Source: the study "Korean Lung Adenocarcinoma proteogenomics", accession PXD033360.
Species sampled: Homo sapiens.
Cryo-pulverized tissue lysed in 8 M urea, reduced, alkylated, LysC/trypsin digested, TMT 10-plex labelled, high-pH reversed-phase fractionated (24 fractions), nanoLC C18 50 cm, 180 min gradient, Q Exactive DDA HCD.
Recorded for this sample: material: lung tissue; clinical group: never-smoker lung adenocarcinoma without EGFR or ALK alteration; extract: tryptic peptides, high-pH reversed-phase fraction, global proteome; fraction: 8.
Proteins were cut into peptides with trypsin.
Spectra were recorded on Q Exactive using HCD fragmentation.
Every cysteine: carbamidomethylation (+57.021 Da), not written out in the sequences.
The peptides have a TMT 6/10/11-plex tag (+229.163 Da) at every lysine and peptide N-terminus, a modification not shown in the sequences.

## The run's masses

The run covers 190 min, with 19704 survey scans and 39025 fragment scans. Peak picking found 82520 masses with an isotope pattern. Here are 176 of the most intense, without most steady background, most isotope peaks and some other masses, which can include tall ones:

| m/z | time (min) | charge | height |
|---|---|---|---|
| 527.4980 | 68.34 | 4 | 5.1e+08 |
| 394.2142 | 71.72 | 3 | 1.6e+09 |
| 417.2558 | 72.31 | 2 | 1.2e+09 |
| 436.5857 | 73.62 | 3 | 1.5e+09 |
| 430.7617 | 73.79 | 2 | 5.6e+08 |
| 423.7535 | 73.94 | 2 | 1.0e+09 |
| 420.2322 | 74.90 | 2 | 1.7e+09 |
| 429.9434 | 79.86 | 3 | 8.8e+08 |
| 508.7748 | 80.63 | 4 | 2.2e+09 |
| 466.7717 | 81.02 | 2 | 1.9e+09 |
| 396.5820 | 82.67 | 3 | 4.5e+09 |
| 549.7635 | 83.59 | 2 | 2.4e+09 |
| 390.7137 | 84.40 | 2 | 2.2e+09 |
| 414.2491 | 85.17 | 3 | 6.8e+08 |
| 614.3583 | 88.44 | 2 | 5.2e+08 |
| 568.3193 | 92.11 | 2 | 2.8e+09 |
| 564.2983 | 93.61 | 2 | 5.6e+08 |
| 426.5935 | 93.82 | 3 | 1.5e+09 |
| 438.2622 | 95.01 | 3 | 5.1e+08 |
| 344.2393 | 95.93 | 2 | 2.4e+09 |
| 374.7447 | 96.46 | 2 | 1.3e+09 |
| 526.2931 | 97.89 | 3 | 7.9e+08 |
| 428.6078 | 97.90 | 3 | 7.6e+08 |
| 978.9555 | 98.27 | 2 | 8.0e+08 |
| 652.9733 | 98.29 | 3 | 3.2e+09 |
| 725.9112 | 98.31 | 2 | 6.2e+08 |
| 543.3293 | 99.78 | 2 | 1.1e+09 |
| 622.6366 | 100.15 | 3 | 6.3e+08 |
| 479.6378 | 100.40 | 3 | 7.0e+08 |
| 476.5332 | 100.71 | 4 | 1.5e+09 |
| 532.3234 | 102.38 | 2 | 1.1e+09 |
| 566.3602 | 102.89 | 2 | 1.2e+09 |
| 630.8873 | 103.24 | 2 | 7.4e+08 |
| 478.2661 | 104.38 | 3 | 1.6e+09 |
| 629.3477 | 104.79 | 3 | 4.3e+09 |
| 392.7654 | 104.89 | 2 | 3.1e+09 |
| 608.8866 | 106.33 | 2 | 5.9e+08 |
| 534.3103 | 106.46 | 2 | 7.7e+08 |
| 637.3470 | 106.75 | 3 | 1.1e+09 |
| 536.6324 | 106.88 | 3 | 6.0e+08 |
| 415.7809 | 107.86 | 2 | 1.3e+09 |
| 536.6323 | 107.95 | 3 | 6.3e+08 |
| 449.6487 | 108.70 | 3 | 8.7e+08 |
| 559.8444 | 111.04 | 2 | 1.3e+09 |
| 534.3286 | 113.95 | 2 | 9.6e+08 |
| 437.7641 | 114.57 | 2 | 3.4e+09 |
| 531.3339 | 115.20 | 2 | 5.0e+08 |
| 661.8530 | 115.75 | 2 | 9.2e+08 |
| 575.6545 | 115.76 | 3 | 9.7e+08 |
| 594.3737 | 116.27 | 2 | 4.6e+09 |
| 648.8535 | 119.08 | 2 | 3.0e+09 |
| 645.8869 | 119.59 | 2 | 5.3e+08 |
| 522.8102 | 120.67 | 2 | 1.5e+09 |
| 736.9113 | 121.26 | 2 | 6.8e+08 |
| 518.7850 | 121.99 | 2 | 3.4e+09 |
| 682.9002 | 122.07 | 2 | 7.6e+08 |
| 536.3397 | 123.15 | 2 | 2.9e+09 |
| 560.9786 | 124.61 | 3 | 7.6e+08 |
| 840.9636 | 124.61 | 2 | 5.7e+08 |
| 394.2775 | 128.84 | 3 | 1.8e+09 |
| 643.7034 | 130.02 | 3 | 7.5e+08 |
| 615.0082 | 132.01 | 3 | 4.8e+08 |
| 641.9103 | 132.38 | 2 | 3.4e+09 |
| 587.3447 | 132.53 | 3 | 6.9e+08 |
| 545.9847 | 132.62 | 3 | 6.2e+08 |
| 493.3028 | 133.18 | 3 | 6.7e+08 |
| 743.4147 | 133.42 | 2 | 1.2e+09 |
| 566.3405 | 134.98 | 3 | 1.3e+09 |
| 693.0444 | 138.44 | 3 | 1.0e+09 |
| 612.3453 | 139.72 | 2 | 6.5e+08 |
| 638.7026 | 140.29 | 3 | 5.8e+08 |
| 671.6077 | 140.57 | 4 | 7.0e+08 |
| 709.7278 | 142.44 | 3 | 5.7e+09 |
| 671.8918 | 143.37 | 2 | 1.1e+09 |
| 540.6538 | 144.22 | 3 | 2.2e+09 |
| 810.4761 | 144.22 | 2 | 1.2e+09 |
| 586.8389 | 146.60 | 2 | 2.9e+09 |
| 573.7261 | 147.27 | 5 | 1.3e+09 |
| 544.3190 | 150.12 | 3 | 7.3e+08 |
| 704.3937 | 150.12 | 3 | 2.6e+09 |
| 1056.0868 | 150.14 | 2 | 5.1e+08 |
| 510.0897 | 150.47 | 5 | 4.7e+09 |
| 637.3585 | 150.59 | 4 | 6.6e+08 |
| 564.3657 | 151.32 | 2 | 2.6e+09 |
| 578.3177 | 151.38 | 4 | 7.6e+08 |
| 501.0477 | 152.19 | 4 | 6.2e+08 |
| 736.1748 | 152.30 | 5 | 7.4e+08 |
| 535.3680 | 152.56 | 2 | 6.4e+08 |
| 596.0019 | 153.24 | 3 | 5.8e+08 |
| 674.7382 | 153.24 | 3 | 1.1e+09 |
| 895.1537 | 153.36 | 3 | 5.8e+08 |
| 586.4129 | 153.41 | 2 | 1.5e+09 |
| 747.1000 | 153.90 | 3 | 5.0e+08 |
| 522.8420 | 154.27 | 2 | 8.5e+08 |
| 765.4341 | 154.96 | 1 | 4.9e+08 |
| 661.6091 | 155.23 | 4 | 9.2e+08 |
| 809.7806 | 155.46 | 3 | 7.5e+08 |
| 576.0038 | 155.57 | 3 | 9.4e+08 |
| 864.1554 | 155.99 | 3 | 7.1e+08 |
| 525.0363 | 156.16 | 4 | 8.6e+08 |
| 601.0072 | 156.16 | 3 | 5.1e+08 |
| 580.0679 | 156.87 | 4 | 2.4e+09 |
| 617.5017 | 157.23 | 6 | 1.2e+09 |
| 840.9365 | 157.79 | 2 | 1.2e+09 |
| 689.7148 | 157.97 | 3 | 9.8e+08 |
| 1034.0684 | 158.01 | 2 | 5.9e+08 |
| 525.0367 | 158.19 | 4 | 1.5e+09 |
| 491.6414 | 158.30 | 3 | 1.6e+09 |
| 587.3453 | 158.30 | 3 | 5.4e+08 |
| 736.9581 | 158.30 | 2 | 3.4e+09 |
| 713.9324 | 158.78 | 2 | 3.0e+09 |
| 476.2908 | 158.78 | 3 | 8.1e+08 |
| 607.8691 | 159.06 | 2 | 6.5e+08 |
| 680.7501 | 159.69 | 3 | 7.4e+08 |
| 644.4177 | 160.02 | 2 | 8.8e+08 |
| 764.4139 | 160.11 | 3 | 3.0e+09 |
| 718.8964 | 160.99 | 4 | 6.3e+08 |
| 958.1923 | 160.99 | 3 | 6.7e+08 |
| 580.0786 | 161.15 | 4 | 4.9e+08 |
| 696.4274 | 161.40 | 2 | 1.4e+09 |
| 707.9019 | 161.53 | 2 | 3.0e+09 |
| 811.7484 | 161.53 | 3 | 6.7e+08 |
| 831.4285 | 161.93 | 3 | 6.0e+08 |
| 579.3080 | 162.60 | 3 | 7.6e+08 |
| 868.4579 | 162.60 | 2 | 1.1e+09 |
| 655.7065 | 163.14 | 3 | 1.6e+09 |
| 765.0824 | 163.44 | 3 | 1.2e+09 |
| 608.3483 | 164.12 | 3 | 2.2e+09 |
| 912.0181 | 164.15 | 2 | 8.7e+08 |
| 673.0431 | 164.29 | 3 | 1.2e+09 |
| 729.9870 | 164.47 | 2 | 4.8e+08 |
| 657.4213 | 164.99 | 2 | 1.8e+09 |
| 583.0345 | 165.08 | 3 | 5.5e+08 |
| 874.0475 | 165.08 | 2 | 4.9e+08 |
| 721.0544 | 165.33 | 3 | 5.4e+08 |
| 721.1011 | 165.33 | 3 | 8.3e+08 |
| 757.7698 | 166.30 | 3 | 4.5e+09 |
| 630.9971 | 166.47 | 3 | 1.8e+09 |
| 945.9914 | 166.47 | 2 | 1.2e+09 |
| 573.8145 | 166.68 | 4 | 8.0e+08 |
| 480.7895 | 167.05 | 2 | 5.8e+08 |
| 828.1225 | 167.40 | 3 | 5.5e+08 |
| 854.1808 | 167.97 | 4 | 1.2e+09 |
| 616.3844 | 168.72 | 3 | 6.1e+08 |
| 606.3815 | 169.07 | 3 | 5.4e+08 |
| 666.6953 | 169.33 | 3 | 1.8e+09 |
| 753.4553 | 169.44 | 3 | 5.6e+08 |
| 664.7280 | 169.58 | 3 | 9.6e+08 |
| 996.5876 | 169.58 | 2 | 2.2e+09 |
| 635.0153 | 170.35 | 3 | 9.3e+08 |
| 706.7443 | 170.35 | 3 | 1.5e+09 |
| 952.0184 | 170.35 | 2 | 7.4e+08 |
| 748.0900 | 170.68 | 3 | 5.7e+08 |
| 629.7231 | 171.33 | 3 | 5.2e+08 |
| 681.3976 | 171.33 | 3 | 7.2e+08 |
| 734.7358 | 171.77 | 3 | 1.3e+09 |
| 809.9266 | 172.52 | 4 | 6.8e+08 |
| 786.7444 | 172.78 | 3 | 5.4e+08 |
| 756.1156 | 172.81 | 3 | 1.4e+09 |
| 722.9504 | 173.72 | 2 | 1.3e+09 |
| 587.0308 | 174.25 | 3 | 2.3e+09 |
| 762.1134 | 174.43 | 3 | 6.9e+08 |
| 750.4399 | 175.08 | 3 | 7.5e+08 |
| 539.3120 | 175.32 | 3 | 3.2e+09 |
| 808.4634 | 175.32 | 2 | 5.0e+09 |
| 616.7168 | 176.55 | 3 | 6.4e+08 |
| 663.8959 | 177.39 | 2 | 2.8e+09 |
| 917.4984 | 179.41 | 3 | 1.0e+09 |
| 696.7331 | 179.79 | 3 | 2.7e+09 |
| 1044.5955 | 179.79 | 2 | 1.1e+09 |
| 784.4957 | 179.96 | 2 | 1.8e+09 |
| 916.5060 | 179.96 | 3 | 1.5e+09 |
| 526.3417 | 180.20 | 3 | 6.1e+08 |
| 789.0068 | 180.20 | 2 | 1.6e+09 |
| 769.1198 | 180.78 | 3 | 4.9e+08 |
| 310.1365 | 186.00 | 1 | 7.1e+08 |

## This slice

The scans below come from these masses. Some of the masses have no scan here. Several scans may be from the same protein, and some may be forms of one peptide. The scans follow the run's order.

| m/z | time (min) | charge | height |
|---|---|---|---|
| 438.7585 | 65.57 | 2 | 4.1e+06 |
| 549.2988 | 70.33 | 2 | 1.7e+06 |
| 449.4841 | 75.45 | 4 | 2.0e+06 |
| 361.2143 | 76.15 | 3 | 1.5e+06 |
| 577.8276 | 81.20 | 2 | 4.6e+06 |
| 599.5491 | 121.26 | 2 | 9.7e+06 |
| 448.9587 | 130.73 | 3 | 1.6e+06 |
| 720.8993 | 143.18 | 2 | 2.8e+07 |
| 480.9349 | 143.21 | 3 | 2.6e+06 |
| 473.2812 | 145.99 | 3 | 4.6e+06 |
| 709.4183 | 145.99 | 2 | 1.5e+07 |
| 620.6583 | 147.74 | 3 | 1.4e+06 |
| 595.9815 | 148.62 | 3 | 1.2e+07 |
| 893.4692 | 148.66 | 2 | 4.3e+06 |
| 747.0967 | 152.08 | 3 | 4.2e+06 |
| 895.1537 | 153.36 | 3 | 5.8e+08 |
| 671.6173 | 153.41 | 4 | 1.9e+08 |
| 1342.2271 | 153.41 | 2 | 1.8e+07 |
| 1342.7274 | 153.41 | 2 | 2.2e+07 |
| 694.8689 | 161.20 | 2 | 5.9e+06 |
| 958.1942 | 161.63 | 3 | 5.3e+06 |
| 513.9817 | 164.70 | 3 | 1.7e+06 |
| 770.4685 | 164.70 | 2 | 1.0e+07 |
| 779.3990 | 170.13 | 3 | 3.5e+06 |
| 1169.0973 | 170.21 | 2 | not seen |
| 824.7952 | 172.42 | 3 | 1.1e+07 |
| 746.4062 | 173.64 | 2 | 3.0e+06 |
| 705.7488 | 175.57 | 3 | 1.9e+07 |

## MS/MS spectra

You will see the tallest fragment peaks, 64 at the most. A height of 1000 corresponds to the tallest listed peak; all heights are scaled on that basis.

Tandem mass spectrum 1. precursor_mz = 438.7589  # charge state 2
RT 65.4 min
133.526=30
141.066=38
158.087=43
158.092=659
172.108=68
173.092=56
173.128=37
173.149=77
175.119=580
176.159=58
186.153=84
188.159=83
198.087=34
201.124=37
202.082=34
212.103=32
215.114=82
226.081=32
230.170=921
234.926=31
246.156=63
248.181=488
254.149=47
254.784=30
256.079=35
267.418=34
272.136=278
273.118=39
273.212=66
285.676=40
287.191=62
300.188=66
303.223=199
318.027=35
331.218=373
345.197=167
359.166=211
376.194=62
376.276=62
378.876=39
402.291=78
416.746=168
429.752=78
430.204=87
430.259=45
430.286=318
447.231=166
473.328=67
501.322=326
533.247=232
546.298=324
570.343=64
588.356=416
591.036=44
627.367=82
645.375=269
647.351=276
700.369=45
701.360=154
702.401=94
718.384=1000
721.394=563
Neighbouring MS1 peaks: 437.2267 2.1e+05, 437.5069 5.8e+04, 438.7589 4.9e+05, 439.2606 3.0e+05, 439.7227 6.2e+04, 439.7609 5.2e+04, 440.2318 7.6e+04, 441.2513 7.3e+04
Explained peaks: 230.17 (whole tag) | 158.09 (y1-NH3) | 175.12 (y1) | 588.36 (b4) | 331.22 (b1) | 501.32 (b3) | 546.30 (y6) | 430.29 (b2) | 272.14 (y3-NH3) | 645.38 (b5) | 359.17 (y4-NH3) | 303.22 (a1) | 447.23 (y5) | 702.40 (b6) | 430.20 (y5-NH3) | 627.37 (b5-H2O) | 215.11 (y2-NH3) | 429.75 (p-H2O++) | 402.29 (a2) | 473.33 (a3) | 570.34 (b4-H2O) | 376.19 (y4) | 273.12 (int(ASGG)) | 202.08 (int(SGG))
Candidate peptides:
1. TVASGGR	99%

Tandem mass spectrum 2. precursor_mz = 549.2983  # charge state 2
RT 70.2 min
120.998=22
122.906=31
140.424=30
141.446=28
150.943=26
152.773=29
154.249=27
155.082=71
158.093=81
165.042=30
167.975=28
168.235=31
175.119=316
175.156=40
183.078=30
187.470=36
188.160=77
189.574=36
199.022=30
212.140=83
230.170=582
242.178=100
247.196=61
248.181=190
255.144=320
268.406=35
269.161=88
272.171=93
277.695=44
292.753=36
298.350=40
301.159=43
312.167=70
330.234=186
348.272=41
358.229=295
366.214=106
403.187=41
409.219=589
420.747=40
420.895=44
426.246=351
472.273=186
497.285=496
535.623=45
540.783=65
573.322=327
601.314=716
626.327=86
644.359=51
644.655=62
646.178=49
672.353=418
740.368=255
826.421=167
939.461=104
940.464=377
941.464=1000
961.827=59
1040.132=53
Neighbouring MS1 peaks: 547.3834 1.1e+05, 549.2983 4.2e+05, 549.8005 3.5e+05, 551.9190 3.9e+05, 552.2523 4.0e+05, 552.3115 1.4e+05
Explained peaks: 601.31 (b3) | 409.22 (y4-NH3) | 230.17 (whole tag) | 497.29 (y5) | 672.35 (b4) | 426.25 (y4) | 573.32 (a3) | 255.14 (y2-NH3) | 175.12 (y1) | 358.23 (b1) | 740.37 (y7) | 472.27 (b2) | 330.23 (a1) | 826.42 (b6) | 272.17 (y2) | 626.33 (y6) | 158.09 (y1-NH3) | 155.08 (int(PG)) | 312.17 (y3-NH3) | 540.78 (p-NH3++) | 644.36 (a4)
Candidate peptides:
1. QNEAPGPR	99%

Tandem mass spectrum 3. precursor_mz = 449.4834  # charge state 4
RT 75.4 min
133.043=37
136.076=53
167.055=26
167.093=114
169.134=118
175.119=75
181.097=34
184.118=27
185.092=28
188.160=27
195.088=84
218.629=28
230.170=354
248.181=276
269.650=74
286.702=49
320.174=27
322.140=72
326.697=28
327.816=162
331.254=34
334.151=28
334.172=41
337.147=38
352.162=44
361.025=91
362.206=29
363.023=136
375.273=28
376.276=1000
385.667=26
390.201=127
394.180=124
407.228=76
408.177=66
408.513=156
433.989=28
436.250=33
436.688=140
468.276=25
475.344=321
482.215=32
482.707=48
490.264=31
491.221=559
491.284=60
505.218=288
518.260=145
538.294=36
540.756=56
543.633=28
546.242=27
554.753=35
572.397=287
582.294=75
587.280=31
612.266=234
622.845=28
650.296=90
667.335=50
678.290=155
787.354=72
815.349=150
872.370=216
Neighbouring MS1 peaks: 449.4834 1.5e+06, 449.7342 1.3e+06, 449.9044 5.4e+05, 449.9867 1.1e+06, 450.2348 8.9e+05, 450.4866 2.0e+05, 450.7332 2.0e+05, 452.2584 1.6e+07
Explained peaks: 376.28 (y1) | 230.17 (whole tag) | 475.34 (y2) | 505.22 (b6++) | 572.40 (y3) | 612.27 (b8++) | 872.37 (b5) | 408.51 (b8+++) | 678.29 (b3) | 815.35 (b4) | 518.26 (b2) | 436.69 (b5++) | 390.20 (b1) | 167.09 (int(HG-CO)) | 650.30 (a3) | 195.09 (int(HG)) | 787.35 (a4) | 408.18 (b4++) | 286.70 (y3++) | 352.16 (int(HVD)) | 337.15 (b6+++) | 133.04 (Imm-C(cam)) | 554.75 (b7++) | 490.26 (a2) | 362.21 (a1) | 546.24 (b7-NH3++)
Candidate peptides:
1. CQCHGHVDPVK	99%

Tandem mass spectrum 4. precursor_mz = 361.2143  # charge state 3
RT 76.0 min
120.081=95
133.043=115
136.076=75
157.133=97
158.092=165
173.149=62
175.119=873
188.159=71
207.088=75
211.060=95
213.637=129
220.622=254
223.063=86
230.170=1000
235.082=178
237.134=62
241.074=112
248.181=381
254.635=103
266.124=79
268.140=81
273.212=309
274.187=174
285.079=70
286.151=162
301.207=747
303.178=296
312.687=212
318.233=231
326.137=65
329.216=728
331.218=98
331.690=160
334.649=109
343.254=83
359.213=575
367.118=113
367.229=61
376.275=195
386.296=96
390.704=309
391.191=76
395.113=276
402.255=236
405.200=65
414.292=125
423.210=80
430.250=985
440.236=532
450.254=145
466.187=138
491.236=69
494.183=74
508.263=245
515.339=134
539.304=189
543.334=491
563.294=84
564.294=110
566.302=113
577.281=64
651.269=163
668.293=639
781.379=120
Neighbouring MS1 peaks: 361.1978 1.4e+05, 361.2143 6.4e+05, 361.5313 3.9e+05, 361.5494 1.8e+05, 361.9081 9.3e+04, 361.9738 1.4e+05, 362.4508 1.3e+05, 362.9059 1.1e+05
Explained peaks: 230.17 (whole tag) | 430.25 (b2) | 175.12 (y1) | 359.21 (b1) | 440.24 (y3) | 543.33 (b3) | 303.18 (y2) | 220.62 (y3++) | 402.26 (a2) | 539.30 (y4) | 158.09 (y1-NH3) | 286.15 (y2-NH3) | 515.34 (a3) | 331.22 (a1) | 423.21 (y3-NH3)
Candidate peptides:
1. EALVHQR	99%

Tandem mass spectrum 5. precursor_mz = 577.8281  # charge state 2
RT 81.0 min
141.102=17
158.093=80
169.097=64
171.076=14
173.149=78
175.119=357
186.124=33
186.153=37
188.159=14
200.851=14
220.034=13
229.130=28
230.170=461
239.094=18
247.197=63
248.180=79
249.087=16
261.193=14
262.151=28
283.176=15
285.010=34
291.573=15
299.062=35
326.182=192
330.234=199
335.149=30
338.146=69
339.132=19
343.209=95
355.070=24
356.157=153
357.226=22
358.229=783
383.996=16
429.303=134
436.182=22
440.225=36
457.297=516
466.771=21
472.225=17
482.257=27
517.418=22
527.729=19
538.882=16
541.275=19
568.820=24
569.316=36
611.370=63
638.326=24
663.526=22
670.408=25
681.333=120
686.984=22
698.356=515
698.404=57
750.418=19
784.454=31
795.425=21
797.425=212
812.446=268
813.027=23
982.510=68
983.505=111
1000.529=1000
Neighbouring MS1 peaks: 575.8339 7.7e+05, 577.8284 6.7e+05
Explained peaks: 358.23 (b1) | 457.30 (b2) | 698.36 (y7) | 230.17 (whole tag) | 175.12 (y1) | 812.45 (b6) | 797.43 (y8) | 330.23 (a1) | 326.18 (y3-NH3) | 356.16 (int(PGSN)) | 429.30 (a2) | 681.33 (y7-NH3) | 343.21 (y3) | 158.09 (y1-NH3) | 169.10 (int(PA)) | 611.37 (b4) | 698.40 (b5) | 569.32 (p-NH3++) | 440.23 (y4-NH3) | 784.45 (a6) | 229.13 (y4++) | 670.41 (a5) | 568.82 (p-H2O++) | 795.43 (b6-NH3) | 141.10 (int(PA-CO))
Candidate peptides:
1. QVPGSNPAR	99%

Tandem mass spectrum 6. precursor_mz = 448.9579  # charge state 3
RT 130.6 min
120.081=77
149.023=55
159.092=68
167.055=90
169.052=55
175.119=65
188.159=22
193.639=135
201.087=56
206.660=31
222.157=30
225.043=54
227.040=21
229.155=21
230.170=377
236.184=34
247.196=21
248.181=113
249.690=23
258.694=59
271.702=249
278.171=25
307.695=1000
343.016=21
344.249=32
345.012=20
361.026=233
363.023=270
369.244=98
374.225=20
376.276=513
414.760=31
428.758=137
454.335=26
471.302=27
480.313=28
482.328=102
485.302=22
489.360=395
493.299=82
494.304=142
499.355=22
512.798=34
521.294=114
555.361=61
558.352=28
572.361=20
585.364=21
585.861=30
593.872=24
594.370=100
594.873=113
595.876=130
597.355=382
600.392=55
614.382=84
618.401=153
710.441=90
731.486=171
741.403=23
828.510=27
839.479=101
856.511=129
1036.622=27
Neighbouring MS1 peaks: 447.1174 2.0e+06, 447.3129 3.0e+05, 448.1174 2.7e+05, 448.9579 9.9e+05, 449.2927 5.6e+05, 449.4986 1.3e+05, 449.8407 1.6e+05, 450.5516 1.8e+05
Explained peaks: 307.70 (b3++) | 376.28 (y1) | 489.36 (y2) | 597.36 (b3-NH3) | 230.17 (whole tag) | 731.49 (y4) | 618.40 (y3) | 428.76 (b5++) | 193.64 (b1++) | 856.51 (b5) | 482.33 (b2-NH3) | 839.48 (b5-NH3) | 710.44 (b4-NH3) | 614.38 (b3) | 600.39 (y3-H2O) | 414.76 (y5-H2O++) | 828.51 (y5-H2O) | 485.30 (b6++) | 499.36 (b2)
Candidate peptides:
1. RIDLELK	90%

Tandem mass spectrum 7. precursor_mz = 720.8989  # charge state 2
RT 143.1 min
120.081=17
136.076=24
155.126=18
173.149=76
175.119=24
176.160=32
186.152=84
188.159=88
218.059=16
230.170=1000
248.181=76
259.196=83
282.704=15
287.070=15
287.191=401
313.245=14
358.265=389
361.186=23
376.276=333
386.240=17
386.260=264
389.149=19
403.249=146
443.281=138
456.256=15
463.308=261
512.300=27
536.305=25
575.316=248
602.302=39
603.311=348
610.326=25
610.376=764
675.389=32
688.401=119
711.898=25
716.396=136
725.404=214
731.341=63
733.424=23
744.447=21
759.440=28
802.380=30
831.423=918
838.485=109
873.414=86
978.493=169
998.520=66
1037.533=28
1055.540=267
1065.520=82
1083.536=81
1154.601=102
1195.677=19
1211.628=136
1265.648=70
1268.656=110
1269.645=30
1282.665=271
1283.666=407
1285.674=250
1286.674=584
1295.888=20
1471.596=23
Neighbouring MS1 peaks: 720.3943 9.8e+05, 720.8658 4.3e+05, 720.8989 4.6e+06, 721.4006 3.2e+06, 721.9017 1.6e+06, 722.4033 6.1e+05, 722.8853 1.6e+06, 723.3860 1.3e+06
Explained peaks: 230.17 (whole tag) | 831.42 (b6) | 610.38 (y3) | 287.19 (b1) | 358.27 (a2) | 603.31 (b4) | 376.28 (y1) | 1055.54 (y7) | 386.26 (b2) | 463.31 (y2) | 575.32 (a4) | 725.40 (y4) | 978.49 (b7) | 443.28 (b3) | 716.40 (b5) | 688.40 (a5) | 838.49 (y5) | 1154.60 (y8) | 259.20 (a1) | 1065.52 (b8) | 998.52 (y6) | 1037.53 (y7-H2O) | 711.90 (p-H2O++) | 389.15 (int(CLD)) | 120.08 (Imm-F) | 218.06 (int(GC))
Candidate peptides:
1. GVGCLDFSK	99%

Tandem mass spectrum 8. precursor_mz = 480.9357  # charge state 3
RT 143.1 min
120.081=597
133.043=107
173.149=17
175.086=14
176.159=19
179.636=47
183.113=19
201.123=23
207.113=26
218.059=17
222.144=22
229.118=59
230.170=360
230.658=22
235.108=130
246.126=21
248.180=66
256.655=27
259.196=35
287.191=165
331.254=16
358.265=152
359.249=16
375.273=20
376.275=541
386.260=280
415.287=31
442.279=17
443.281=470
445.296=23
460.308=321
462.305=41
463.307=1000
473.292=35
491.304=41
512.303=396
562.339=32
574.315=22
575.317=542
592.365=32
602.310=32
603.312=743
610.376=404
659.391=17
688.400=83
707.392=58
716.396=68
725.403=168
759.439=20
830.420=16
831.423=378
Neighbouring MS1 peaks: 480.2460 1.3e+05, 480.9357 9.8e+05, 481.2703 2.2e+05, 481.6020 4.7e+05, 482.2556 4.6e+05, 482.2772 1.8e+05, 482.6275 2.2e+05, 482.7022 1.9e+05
Same neutral mass as scan 7, in a different charge state and at about the same time. Shared peaks include that scan's b3, b4, b5, b6, y1, y2, y3 and y4.
Explained peaks: 463.31 (y2) | 603.31 (b4) | 120.08 (Imm-F) | 575.32 (a4) | 376.28 (y1) | 443.28 (b3) | 610.38 (y3) | 831.42 (b6) | 230.17 (whole tag) | 386.26 (b2) | 725.40 (y4) | 287.19 (b1) | 358.27 (a2) | 235.11 (int(FS)) | 133.04 (Imm-C(cam)) | 688.40 (a5) | 716.40 (b5) | 229.12 (int(LD)) | 707.39 (y4-H2O) | 259.20 (a1) | 592.37 (y3-H2O) | 415.29 (a3) | 207.11 (int(FS-CO)) | 445.30 (y2-H2O) | 201.12 (int(LD-CO)) | 218.06 (int(GC)) | 359.25 (y1-NH3)
Candidate peptides:
1. GVGCLDFSK	99%

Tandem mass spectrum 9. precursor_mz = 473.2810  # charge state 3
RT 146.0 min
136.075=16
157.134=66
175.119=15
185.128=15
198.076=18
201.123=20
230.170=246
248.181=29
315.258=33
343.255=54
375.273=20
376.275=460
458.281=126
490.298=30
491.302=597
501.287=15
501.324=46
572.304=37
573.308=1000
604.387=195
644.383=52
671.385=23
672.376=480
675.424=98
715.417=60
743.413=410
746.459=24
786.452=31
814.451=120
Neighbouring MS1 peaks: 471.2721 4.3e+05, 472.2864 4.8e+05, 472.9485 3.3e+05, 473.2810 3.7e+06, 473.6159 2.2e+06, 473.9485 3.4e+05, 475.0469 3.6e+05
Explained peaks: 573.31 (b3) | 491.30 (y2) | 672.38 (b4) | 376.28 (y1) | 743.41 (b5) | 230.17 (whole tag) | 604.39 (y3) | 458.28 (b2) | 814.45 (b6) | 675.42 (y4) | 157.13 (int(AL-CO)) | 715.42 (a5) | 343.26 (b1) | 644.38 (a4) | 315.26 (a1) | 786.45 (a6) | 746.46 (y5) | 185.13 (int(AL))
Candidate peptides:
1. IDDVAALDK	99%

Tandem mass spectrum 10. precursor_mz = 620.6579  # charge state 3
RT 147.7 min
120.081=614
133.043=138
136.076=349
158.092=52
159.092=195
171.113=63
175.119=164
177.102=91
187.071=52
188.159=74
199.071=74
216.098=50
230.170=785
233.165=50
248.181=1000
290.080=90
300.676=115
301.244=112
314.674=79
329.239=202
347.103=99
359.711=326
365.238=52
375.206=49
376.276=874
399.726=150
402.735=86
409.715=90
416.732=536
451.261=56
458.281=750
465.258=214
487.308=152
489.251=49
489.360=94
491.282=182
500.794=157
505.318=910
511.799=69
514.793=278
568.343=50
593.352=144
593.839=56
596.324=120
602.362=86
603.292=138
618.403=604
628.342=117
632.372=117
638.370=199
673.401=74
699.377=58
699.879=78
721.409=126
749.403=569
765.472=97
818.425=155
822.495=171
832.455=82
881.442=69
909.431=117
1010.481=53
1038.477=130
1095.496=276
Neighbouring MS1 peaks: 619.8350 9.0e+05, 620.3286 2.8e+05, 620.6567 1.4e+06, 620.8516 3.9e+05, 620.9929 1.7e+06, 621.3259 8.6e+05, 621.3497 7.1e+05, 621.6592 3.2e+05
Explained peaks: 505.32 (y2) | 376.28 (y1) | 230.17 (whole tag) | 458.28 (b2) | 120.08 (Imm-F) | 618.40 (y3) | 749.40 (b4) | 136.08 (Imm-Y) | 1095.50 (b7) | 329.24 (b1) | 822.50 (y5) | 487.31 (y2-H2O) | 593.35 (a3) | 133.04 (Imm-C(cam)) | 1038.48 (b6) | 721.41 (a4) | 909.43 (b5) | 301.24 (a1) | 347.10 (int(CEG)) | 765.47 (y4) | 290.08 (int(CE)) | 881.44 (a5) | 1010.48 (a6) | 187.07 (int(EG))
Candidate peptides:
1. VEYQCEGFLEK	99%

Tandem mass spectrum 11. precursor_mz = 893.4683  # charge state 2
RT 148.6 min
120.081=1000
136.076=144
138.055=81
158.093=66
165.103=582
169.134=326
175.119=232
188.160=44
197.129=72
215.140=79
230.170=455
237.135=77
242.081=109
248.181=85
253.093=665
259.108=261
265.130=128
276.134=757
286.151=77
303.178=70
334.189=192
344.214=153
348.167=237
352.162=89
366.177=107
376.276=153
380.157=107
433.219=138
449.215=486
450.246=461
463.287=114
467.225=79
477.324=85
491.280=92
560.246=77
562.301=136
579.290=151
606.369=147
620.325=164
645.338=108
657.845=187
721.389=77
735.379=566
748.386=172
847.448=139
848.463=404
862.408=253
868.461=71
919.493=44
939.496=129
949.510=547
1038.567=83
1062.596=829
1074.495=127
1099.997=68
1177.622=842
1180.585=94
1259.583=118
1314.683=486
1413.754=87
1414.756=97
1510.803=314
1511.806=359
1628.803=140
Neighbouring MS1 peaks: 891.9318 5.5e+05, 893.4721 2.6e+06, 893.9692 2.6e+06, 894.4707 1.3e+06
Explained peaks: 120.08 (Imm-F) | 230.17 (whole tag) | 748.39 (b4) | 620.33 (b3) | 376.28 (y1) | 344.21 (b1) | 606.37 (y3) | 847.45 (b5) | 939.50 (y6) | 463.29 (a2) | 1180.59 (b8) | 491.28 (b2) | 477.32 (y2) | 1038.57 (y7) | 721.39 (y4) | 868.46 (y5)
Candidate peptides:
1. NFEQVAFDETK	90%

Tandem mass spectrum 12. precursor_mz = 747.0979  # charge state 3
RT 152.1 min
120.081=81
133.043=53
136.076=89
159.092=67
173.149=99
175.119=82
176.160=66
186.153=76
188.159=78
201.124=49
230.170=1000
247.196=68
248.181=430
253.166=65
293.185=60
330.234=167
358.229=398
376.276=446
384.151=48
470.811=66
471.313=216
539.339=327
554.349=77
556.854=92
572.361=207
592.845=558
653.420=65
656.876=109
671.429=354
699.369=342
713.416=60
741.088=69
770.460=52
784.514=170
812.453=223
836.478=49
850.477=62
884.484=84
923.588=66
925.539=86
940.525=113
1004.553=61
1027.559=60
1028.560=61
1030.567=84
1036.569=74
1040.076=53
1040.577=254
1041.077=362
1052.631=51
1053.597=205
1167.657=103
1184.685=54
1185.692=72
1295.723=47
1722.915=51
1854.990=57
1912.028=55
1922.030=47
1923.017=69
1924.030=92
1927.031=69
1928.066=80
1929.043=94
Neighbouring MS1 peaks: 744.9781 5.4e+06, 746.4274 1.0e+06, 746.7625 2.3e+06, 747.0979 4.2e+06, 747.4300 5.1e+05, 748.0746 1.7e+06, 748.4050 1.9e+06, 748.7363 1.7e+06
Explained peaks: 230.17 (whole tag) | 592.85 (b8++) | 376.28 (y1) | 358.23 (b1) | 671.43 (b4) | 699.37 (y3) | 539.34 (y2) | 812.45 (y4) | 471.31 (b2) | 572.36 (b3) | 1053.60 (y6) | 784.51 (b5) | 330.23 (a1) | 940.53 (y13++) | 656.88 (b9++) | 1167.66 (b8-NH3) | 136.08 (Imm-Y) | 925.54 (y5) | 554.35 (b3-H2O) | 1036.57 (y6-NH3) | 1185.69 (b8 isotope) | 470.81 (b6++) | 923.59 (b6-NH3) | 653.42 (b4-H2O) | 713.42 (b10++) | 1184.69 (b8) | 133.04 (Imm-C(cam)) | 1052.63 (b7-NH3) | 201.12 (int(TV)) | 1295.72 (b9-NH3)
Candidate peptides:
1. QLTVIREDQLLCYK with an M+2 precursor	99%

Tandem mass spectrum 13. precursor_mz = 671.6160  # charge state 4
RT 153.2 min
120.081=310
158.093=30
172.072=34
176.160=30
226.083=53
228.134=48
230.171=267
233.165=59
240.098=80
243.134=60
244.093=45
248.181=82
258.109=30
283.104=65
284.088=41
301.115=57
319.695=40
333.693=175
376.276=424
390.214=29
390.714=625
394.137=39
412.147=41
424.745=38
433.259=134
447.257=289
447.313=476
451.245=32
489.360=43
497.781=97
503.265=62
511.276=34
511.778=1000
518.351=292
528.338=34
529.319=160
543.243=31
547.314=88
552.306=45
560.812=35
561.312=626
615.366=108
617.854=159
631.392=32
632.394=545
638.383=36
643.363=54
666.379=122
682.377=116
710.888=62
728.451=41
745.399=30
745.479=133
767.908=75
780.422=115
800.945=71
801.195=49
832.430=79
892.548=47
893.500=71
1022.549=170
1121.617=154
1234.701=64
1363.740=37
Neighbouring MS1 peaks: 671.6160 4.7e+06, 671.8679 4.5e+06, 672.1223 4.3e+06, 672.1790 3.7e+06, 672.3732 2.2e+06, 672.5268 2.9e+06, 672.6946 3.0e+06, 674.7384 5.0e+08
Explained peaks: 511.78 (b7++) | 561.31 (b8++) | 390.71 (b5++) | 632.39 (y4) | 447.31 (y2) | 376.28 (y1) | 120.08 (Imm-F) | 518.35 (y3) | 447.26 (b6++) | 230.17 (whole tag) | 333.69 (b4++) | 1022.55 (b7) | 529.32 (b3) | 617.85 (b9++) | 1121.62 (b8) | 745.48 (y5) | 666.38 (b4) | 682.38 (b10++) | 780.42 (b5) | 615.37 (y4-NH3) | 240.10 (int(EQ-H2O)) | 832.43 (b13++) | 767.91 (b12++) | 893.50 (b6) | 283.10 (int(EGN-H2O)) | 1234.70 (b9) | 503.27 (b7-NH3++) | 710.89 (b11++) | 243.13 (int(IE)) | 301.12 (int(EGN)) | 226.08 (int(NE-H2O)) | 228.13 (int(NI)) | 892.55 (y6) | 244.09 (int(NE)) | 552.31 (b8-H2O++) | 728.45 (y5-NH3) | 1363.74 (b10) | 638.38 (a4) | 172.07 (int(GN)) | 258.11 (int(EQ))
Candidate peptides:
1. LGEHNIEVLEGNEQFINAAK	99%

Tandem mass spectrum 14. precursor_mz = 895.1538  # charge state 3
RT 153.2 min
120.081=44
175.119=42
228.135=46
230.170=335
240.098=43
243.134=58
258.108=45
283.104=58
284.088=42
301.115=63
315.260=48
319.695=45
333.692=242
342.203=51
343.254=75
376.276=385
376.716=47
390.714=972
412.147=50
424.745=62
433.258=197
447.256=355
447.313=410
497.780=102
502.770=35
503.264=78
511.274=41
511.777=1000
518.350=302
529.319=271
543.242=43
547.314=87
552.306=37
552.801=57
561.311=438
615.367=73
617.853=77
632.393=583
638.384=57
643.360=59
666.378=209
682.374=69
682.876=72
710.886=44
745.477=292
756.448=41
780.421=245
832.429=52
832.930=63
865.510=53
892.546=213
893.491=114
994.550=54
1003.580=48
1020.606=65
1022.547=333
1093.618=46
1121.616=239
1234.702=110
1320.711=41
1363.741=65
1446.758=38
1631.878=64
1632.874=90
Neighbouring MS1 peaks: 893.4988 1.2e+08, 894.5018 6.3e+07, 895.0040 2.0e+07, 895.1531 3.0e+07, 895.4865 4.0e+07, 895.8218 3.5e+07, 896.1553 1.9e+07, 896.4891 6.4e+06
The same neutral mass as scan 13, at another charge and at about the same time. Shared peaks include that scan's b11++, b13++, y1, y2, y3, y4, y5 and y6.
Explained peaks: 511.78 (b7++) | 390.71 (b5++) | 632.39 (y4) | 561.31 (b8++) | 447.31 (y2) | 376.28 (y1) | 447.26 (b6++) | 230.17 (whole tag) | 1022.55 (b7) | 518.35 (y3) | 745.48 (y5) | 529.32 (b3) | 780.42 (b5) | 333.69 (b4++) | 1121.62 (b8) | 892.55 (y6) | 666.38 (b4) | 1234.70 (b9) | 503.26 (b7-NH3++) | 617.85 (b9++) | 343.25 (b1) | 615.37 (y4-NH3) | 682.88 (b10++ isotope) | 682.37 (b10++) | 1363.74 (b10) | 1020.61 (y7) | 301.12 (int(EGN)) | 832.93 (b13++ isotope) | 283.10 (int(EGN-H2O)) | 243.13 (int(IE)) | 638.38 (a4) | 552.80 (b8-NH3++) | 994.55 (a7) | 832.43 (b13++) | 342.20 (int(IEV)) | 315.26 (a1) | 1003.58 (y7-NH3) | 1093.62 (a8) | 228.14 (int(NI)) | 258.11 (int(EQ)) | 120.08 (Imm-F) | 710.89 (b11++) | 240.10 (int(EQ-H2O)) | 1320.71 (y10) | 552.31 (b8-H2O++) | 502.77 (b7-H2O++)
Candidate peptides:
1. LGEHNIEVLEGNEQFINAAK	99%

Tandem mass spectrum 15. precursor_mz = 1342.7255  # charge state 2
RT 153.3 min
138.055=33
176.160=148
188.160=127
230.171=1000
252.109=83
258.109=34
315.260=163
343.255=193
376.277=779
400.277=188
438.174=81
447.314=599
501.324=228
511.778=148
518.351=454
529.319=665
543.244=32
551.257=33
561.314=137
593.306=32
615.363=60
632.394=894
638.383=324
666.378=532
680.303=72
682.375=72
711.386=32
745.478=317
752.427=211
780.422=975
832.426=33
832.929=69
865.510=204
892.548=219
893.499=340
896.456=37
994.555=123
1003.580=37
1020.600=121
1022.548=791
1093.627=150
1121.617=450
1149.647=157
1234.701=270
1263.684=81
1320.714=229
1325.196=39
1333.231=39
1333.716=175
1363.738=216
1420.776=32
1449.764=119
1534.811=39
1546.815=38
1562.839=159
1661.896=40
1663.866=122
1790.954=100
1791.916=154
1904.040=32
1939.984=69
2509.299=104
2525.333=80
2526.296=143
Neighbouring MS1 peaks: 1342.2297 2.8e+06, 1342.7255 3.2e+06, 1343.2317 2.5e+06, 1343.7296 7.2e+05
Explained peaks: 230.17 (whole tag) | 780.42 (b5) | 632.39 (y4) | 1022.55 (b7) | 376.28 (y1) | 529.32 (b3) | 447.31 (y2) | 666.38 (b4) | 518.35 (y3) | 1121.62 (b8) | 893.50 (b6) | 638.38 (a4) | 745.48 (y5) | 1234.70 (b9) | 1320.71 (y10) | 501.32 (a3) | 892.55 (y6) | 1363.74 (b10) | 752.43 (a5) | 865.51 (a6) | 343.26 (b1) | 400.28 (b2) | 1333.72 (p-NH3++) | 315.26 (a1) | 1562.84 (y12) | 1149.65 (y8) | 1791.92 (b14) | 1093.63 (a8) | 994.56 (a7) | 1663.87 (b13) | 1020.60 (y7) | 1449.76 (y11) | 1790.95 (y14) | 252.11 (int(HN)) | 438.17 (int(GEHN)) | 1263.68 (y9) | 682.38 (b10++) | 832.93 (b13++ isotope) | 615.36 (y4-NH3) | 1661.90 (y13) | 1333.23 (p-H2O++) | 1534.81 (b12) | 1003.58 (y7-NH3) | 896.46 (b14++) | 258.11 (int(EQ)) | 832.43 (b13++) | 1904.04 (y15) | 1420.78 (b11)
Candidate peptides:
1. LGEHNIEVLEGNEQFINAAK with an M+1 precursor	99%

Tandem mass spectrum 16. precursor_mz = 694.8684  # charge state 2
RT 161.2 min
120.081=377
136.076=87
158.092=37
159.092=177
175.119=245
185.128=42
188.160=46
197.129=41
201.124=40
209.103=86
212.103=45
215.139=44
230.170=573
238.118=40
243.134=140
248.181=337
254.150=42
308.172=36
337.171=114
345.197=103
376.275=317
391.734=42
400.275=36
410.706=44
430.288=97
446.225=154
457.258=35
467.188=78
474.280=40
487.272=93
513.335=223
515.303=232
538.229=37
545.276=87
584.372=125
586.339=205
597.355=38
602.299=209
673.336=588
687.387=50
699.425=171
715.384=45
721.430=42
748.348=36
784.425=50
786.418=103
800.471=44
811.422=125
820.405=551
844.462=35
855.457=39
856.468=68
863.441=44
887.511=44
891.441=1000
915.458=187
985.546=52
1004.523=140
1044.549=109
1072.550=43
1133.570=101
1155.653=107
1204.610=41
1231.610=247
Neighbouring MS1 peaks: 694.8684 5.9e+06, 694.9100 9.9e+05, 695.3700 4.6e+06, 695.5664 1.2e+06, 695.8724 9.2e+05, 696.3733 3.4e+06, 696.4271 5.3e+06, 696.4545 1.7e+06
Explained peaks: 230.17 (whole tag) | 175.12 (y1) | 602.30 (b4) | 915.46 (b7) | 159.09 (Imm-W) | 1044.55 (y9) | 345.20 (b1) | 786.42 (b6) | 545.28 (b3) | 687.39 (a5) | 715.38 (b5) | 474.28 (y3) | 158.09 (y1-NH3) | 457.26 (y3-NH3) | 844.46 (y7)
Candidate peptides:
1. DAEGIAEWLR	90%

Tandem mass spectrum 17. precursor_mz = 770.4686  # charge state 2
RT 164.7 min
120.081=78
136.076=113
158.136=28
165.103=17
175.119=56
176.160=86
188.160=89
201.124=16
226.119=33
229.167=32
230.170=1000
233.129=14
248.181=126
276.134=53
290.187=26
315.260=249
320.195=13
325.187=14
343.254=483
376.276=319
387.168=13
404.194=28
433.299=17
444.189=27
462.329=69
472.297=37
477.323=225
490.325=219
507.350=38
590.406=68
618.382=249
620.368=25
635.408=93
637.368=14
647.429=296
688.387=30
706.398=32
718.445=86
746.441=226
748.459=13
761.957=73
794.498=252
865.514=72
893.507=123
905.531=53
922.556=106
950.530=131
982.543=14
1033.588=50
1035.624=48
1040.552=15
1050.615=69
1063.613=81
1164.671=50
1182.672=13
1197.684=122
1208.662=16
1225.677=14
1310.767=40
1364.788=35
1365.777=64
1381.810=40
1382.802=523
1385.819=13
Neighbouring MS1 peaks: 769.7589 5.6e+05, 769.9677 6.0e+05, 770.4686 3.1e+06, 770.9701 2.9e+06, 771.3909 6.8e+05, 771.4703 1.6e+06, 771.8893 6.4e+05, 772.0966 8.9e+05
Explained peaks: 230.17 (whole tag) | 343.25 (b1) | 376.28 (y1) | 647.43 (y4) | 794.50 (y5) | 315.26 (a1) | 618.38 (b3) | 746.44 (b4) | 477.32 (y2) | 490.33 (b2) | 950.53 (b6) | 893.51 (b5) | 1197.68 (y8) | 922.56 (y6) | 718.45 (a4) | 1063.61 (b7) | 120.08 (Imm-F) | 761.96 (p-NH3++) | 865.51 (a5) | 462.33 (a2) | 1050.62 (y7) | 590.41 (y3) | 905.53 (y6-NH3) | 276.13 (int(FQ)) | 1033.59 (y7-NH3) | 1164.67 (b8) | 1035.62 (a7) | 404.19 (int(FQQ))
Candidate peptides:
1. LFQQFGLTK	99%

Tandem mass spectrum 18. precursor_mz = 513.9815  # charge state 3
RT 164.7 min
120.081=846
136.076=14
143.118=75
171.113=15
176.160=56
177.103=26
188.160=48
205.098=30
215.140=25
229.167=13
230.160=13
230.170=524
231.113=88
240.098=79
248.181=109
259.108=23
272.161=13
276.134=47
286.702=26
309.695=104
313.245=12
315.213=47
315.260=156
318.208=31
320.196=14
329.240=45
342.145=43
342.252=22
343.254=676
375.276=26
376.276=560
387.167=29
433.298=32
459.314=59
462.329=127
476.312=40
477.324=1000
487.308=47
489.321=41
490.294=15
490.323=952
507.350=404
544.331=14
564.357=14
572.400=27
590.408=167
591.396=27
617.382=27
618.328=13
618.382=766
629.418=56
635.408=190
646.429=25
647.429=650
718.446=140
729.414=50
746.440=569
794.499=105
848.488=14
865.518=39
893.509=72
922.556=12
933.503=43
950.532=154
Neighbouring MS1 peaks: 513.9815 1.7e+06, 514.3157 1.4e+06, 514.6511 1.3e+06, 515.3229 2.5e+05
The same neutral mass as scan 17, in a different charge state and at about the same time. Recurring here: that scan's b5, b6, y1, y2, y3, y4, y5 and y6.
Explained peaks: 477.32 (y2) | 490.32 (b2) | 120.08 (Imm-F) | 618.38 (b3) | 343.25 (b1) | 647.43 (y4) | 746.44 (b4) | 376.28 (y1) | 230.17 (whole tag) | 590.41 (y3) | 315.26 (a1) | 950.53 (b6) | 718.45 (a4) | 462.33 (a2) | 794.50 (y5) | 143.12 (int(GL-CO)) | 893.51 (b5) | 459.31 (y2-H2O) | 629.42 (y4-H2O) | 729.41 (b4-NH3) | 315.21 (y4-H2O++) | 276.13 (int(FQ)) | 933.50 (b6-NH3) | 865.52 (a5) | 205.10 (int(FG)) | 572.40 (y3-H2O) | 177.10 (int(FG-CO)) | 286.70 (y3-H2O++) | 215.14 (int(LT)) | 171.11 (int(GL)) | 272.16 (int(GLT)) | 230.16 (y2-H2O++) | 922.56 (y6)
Candidate peptides:
1. LFQQFGLTK	99%

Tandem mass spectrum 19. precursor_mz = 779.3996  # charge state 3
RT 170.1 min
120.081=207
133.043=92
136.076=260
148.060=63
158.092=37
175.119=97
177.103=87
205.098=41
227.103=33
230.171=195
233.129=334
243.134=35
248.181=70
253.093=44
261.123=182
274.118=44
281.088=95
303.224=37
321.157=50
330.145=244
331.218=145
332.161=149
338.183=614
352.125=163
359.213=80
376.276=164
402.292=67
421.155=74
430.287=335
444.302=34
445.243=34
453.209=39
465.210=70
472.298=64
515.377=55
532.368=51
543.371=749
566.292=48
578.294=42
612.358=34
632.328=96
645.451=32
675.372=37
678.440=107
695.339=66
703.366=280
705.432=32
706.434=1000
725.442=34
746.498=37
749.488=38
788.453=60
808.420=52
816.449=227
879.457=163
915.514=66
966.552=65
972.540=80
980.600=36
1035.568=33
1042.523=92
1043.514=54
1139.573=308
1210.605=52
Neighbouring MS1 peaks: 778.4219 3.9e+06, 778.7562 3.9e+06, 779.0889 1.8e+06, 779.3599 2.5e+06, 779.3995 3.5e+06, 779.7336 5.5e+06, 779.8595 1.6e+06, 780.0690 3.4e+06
Explained peaks: 706.43 (b4) | 543.37 (b3) | 338.18 (y2) | 430.29 (b2) | 233.13 (int(YP-CO)) | 1139.57 (y9) | 136.08 (Imm-Y) | 230.17 (whole tag) | 261.12 (int(YP)) | 879.46 (y7) | 332.16 (int(APY)) | 331.22 (b1) | 678.44 (a4) | 175.12 (y1) | 1042.52 (y8) | 133.04 (Imm-C(cam)) | 421.16 (int(PYC)) | 402.29 (a2) | 695.34 (y5) | 966.55 (b6) | 515.38 (a3) | 808.42 (y6) | 1210.61 (y10) | 321.16 (y2-NH3) | 566.29 (y4) | 453.21 (y3) | 158.09 (y1-NH3) | 303.22 (a1) | 243.13 (int(LE)) | 445.24 (int(PYAL))
Candidate peptides:
1. TVLYPYCAPYALELDYR	99%

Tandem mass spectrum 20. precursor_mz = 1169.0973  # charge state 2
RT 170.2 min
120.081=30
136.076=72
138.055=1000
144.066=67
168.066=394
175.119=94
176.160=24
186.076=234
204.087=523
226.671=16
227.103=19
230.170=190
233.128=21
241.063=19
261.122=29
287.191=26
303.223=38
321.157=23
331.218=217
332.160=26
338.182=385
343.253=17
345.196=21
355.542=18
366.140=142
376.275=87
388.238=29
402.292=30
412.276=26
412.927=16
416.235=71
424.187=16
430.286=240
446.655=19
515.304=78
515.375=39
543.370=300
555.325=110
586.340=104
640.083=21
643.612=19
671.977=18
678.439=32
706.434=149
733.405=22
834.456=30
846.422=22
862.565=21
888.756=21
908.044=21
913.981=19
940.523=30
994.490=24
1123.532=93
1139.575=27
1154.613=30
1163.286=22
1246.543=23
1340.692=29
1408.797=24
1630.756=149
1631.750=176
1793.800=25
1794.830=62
Explained peaks: 338.18 (y2) | 543.37 (b3) | 430.29 (b2) | 331.22 (b1) | 230.17 (whole tag) | 1631.75 (y13 isotope) | 706.43 (b4) | 1630.76 (y13) | 175.12 (y1) | 136.08 (Imm-Y) | 515.38 (a3) | 303.22 (a1) | 678.44 (a4) | 402.29 (a2) | 1139.58 (y9) | 332.16 (int(APY)) | 412.28 (b2-H2O) | 994.49 (y16-H2O++) | 321.16 (y2-NH3) | 424.19 (int(YPY))
Candidate peptides:
1. TVLYPYCAPYALELDYR with an M+1 precursor	90%

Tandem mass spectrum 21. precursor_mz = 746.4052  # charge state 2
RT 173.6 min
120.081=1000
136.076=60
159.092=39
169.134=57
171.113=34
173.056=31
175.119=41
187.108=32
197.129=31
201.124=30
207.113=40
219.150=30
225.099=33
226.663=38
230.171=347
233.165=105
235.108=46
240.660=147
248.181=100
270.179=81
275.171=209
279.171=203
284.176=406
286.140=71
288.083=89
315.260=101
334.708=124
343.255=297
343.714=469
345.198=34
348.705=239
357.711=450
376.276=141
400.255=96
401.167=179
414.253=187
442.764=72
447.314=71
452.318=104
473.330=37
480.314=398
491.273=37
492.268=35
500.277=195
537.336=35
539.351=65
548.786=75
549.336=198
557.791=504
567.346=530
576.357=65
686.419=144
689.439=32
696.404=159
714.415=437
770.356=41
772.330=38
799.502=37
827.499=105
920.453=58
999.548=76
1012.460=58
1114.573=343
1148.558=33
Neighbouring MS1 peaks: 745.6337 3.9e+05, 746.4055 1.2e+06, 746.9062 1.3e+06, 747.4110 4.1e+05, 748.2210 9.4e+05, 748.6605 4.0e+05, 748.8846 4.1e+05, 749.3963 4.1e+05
Explained peaks: 120.08 (Imm-F) | 567.35 (b3) | 557.79 (b8++) | 714.42 (b4) | 480.31 (b2) | 230.17 (whole tag) | 1114.57 (b8) | 343.26 (b1) | 279.17 (y2) | 549.34 (b3-H2O) | 500.28 (b7++) | 414.25 (b5++) | 401.17 (int(LGDD)) | 696.40 (b4-H2O) | 686.42 (a4) | 827.50 (b5) | 452.32 (a2) | 315.26 (a1) | 288.08 (int(GDD)) | 999.55 (b7) | 548.79 (b8-H2O++) | 442.76 (b6++) | 286.14 (int(LGD)) | 539.35 (a3) | 235.11 (int(SF)) | 207.11 (int(SF-CO)) | 491.27 (b7-H2O++) | 799.50 (a5) | 171.11 (int(LG)) | 225.10 (int(HS)) | 173.06 (int(GD))
Candidate peptides:
1. LHSFLGDDVFL	99%

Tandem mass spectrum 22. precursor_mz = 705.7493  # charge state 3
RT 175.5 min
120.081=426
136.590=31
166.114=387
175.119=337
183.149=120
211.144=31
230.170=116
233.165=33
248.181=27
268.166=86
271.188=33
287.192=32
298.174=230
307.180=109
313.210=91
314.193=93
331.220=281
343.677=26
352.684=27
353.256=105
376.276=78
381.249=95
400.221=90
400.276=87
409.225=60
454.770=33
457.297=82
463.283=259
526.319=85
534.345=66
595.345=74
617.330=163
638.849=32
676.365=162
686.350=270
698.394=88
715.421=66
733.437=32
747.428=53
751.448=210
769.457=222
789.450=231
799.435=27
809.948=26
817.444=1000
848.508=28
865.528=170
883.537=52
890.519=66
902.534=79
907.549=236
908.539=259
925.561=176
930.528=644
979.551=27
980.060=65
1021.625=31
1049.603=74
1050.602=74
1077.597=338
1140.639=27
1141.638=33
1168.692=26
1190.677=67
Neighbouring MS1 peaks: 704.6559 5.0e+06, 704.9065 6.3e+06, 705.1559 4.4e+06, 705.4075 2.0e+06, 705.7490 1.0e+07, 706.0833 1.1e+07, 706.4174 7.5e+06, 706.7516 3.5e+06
Explained peaks: 817.44 (b6) | 930.53 (b7) | 120.08 (Imm-F) | 166.11 (y2++) | 1077.60 (b8) | 175.12 (y1) | 331.22 (y2) | 686.35 (b5-H2O) | 463.28 (y8++) | 908.54 (y8-NH3) | 907.55 (y8-H2O) | 789.45 (a6) | 925.56 (y8) | 617.33 (b4) | 183.15 (int(IP-CO)) | 230.17 (whole tag) | 381.25 (int(IPLG)) | 314.19 (y2-NH3) | 313.21 (y2-H2O) | 698.39 (y6-NH3) | 400.28 (b2) | 268.17 (int(PLG)) | 457.30 (b3) | 902.53 (a7) | 1050.60 (a8 isotope) | 1049.60 (a8) | 595.35 (int(PLGLVD)) | 1190.68 (b9) | 715.42 (y6) | 454.77 (y8-NH3++) | 287.19 (b1) | 211.14 (int(IP)) | 1021.63 (y9-NH3) | 799.44 (b6-H2O) | 1168.69 (y10-NH3)
Candidate peptides:
1. GLGCSLLFIPLGLVDRR	99%

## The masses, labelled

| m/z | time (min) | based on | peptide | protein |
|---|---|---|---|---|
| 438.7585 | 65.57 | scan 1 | TVASGGR | MYO1G |
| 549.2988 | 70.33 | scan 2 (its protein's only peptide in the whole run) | QNEAPGPR | BCAR3 (rests on one peptide) |
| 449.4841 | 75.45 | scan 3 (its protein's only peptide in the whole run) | CQCHGHVDPVK | MEGF9 (rests on one peptide) |
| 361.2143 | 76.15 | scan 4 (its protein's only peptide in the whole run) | EALVHQR | SLC4A11 (rests on one peptide) |
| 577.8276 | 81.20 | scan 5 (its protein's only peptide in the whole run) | QVPGSNPAR | MAGEA4 (rests on one peptide) |
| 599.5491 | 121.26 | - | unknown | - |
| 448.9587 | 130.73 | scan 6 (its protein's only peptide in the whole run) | RIDLELK | AFAP1L1 (rests on one peptide) |
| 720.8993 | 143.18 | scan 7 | GVGCLDFSK | EML4 |
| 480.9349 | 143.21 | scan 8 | GVGCLDFSK | EML4 |
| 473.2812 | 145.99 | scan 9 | IDDVAALDK | PYGL |
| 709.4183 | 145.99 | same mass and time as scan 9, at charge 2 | IDDVAALDK | PYGL |
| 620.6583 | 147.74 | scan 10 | VEYQCEGFLEK | MYO5A |
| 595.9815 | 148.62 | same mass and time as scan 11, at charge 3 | NFEQVAFDETK | PDIA2 |
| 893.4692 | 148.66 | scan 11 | NFEQVAFDETK | PDIA2 |
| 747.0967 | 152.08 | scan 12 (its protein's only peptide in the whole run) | QLTVIREDQLLCYK with an M+2 precursor | AFAP1L1 (rests on one peptide) |
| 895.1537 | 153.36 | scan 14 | LGEHNIEVLEGNEQFINAAK | PRSS2 (or a close relative) |
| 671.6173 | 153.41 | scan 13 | LGEHNIEVLEGNEQFINAAK | PRSS2 (or a close relative) |
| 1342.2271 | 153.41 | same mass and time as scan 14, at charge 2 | LGEHNIEVLEGNEQFINAAK | PRSS2 (or a close relative) |
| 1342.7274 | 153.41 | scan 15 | LGEHNIEVLEGNEQFINAAK with an M+1 precursor | PRSS2 (or a close relative) |
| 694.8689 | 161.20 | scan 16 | DAEGIAEWLR | PDIA2 |
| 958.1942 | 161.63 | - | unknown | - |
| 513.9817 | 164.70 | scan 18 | LFQQFGLTK | PDIA2 |
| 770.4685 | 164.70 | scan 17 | LFQQFGLTK | PDIA2 |
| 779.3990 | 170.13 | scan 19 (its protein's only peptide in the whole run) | TVLYPYCAPYALELDYR | PDE12 (rests on one peptide) |
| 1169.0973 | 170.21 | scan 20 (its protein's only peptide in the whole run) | TVLYPYCAPYALELDYR with an M+1 precursor | PDE12 (rests on one peptide) |
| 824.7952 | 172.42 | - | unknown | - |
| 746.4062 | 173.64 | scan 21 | LHSFLGDDVFL | PYGL |
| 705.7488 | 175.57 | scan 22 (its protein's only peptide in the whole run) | GLGCSLLFIPLGLVDRR | ALG12 (rests on one peptide) |

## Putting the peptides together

- Scans 6 and 12: 2 peptides of Actin filament-associated protein 1-like 1 (AFAP1L1, Q8TED9). These scans cover residues 239-252 and 683-689 of its 768 residues.
- Scans 9 and 21: 2 peptides of Glycogen phosphorylase, liver form (PYGL, P06737). These scans cover residues 522-532 and 716-724 of its 847 residues.
- Scans 11, 16, 17 and 18: 3 peptides of Protein disulfide-isomerase A2 (PDIA2, Q13087). These scans cover residues 139-148, 210-218 and 397-407 of its 525 residues.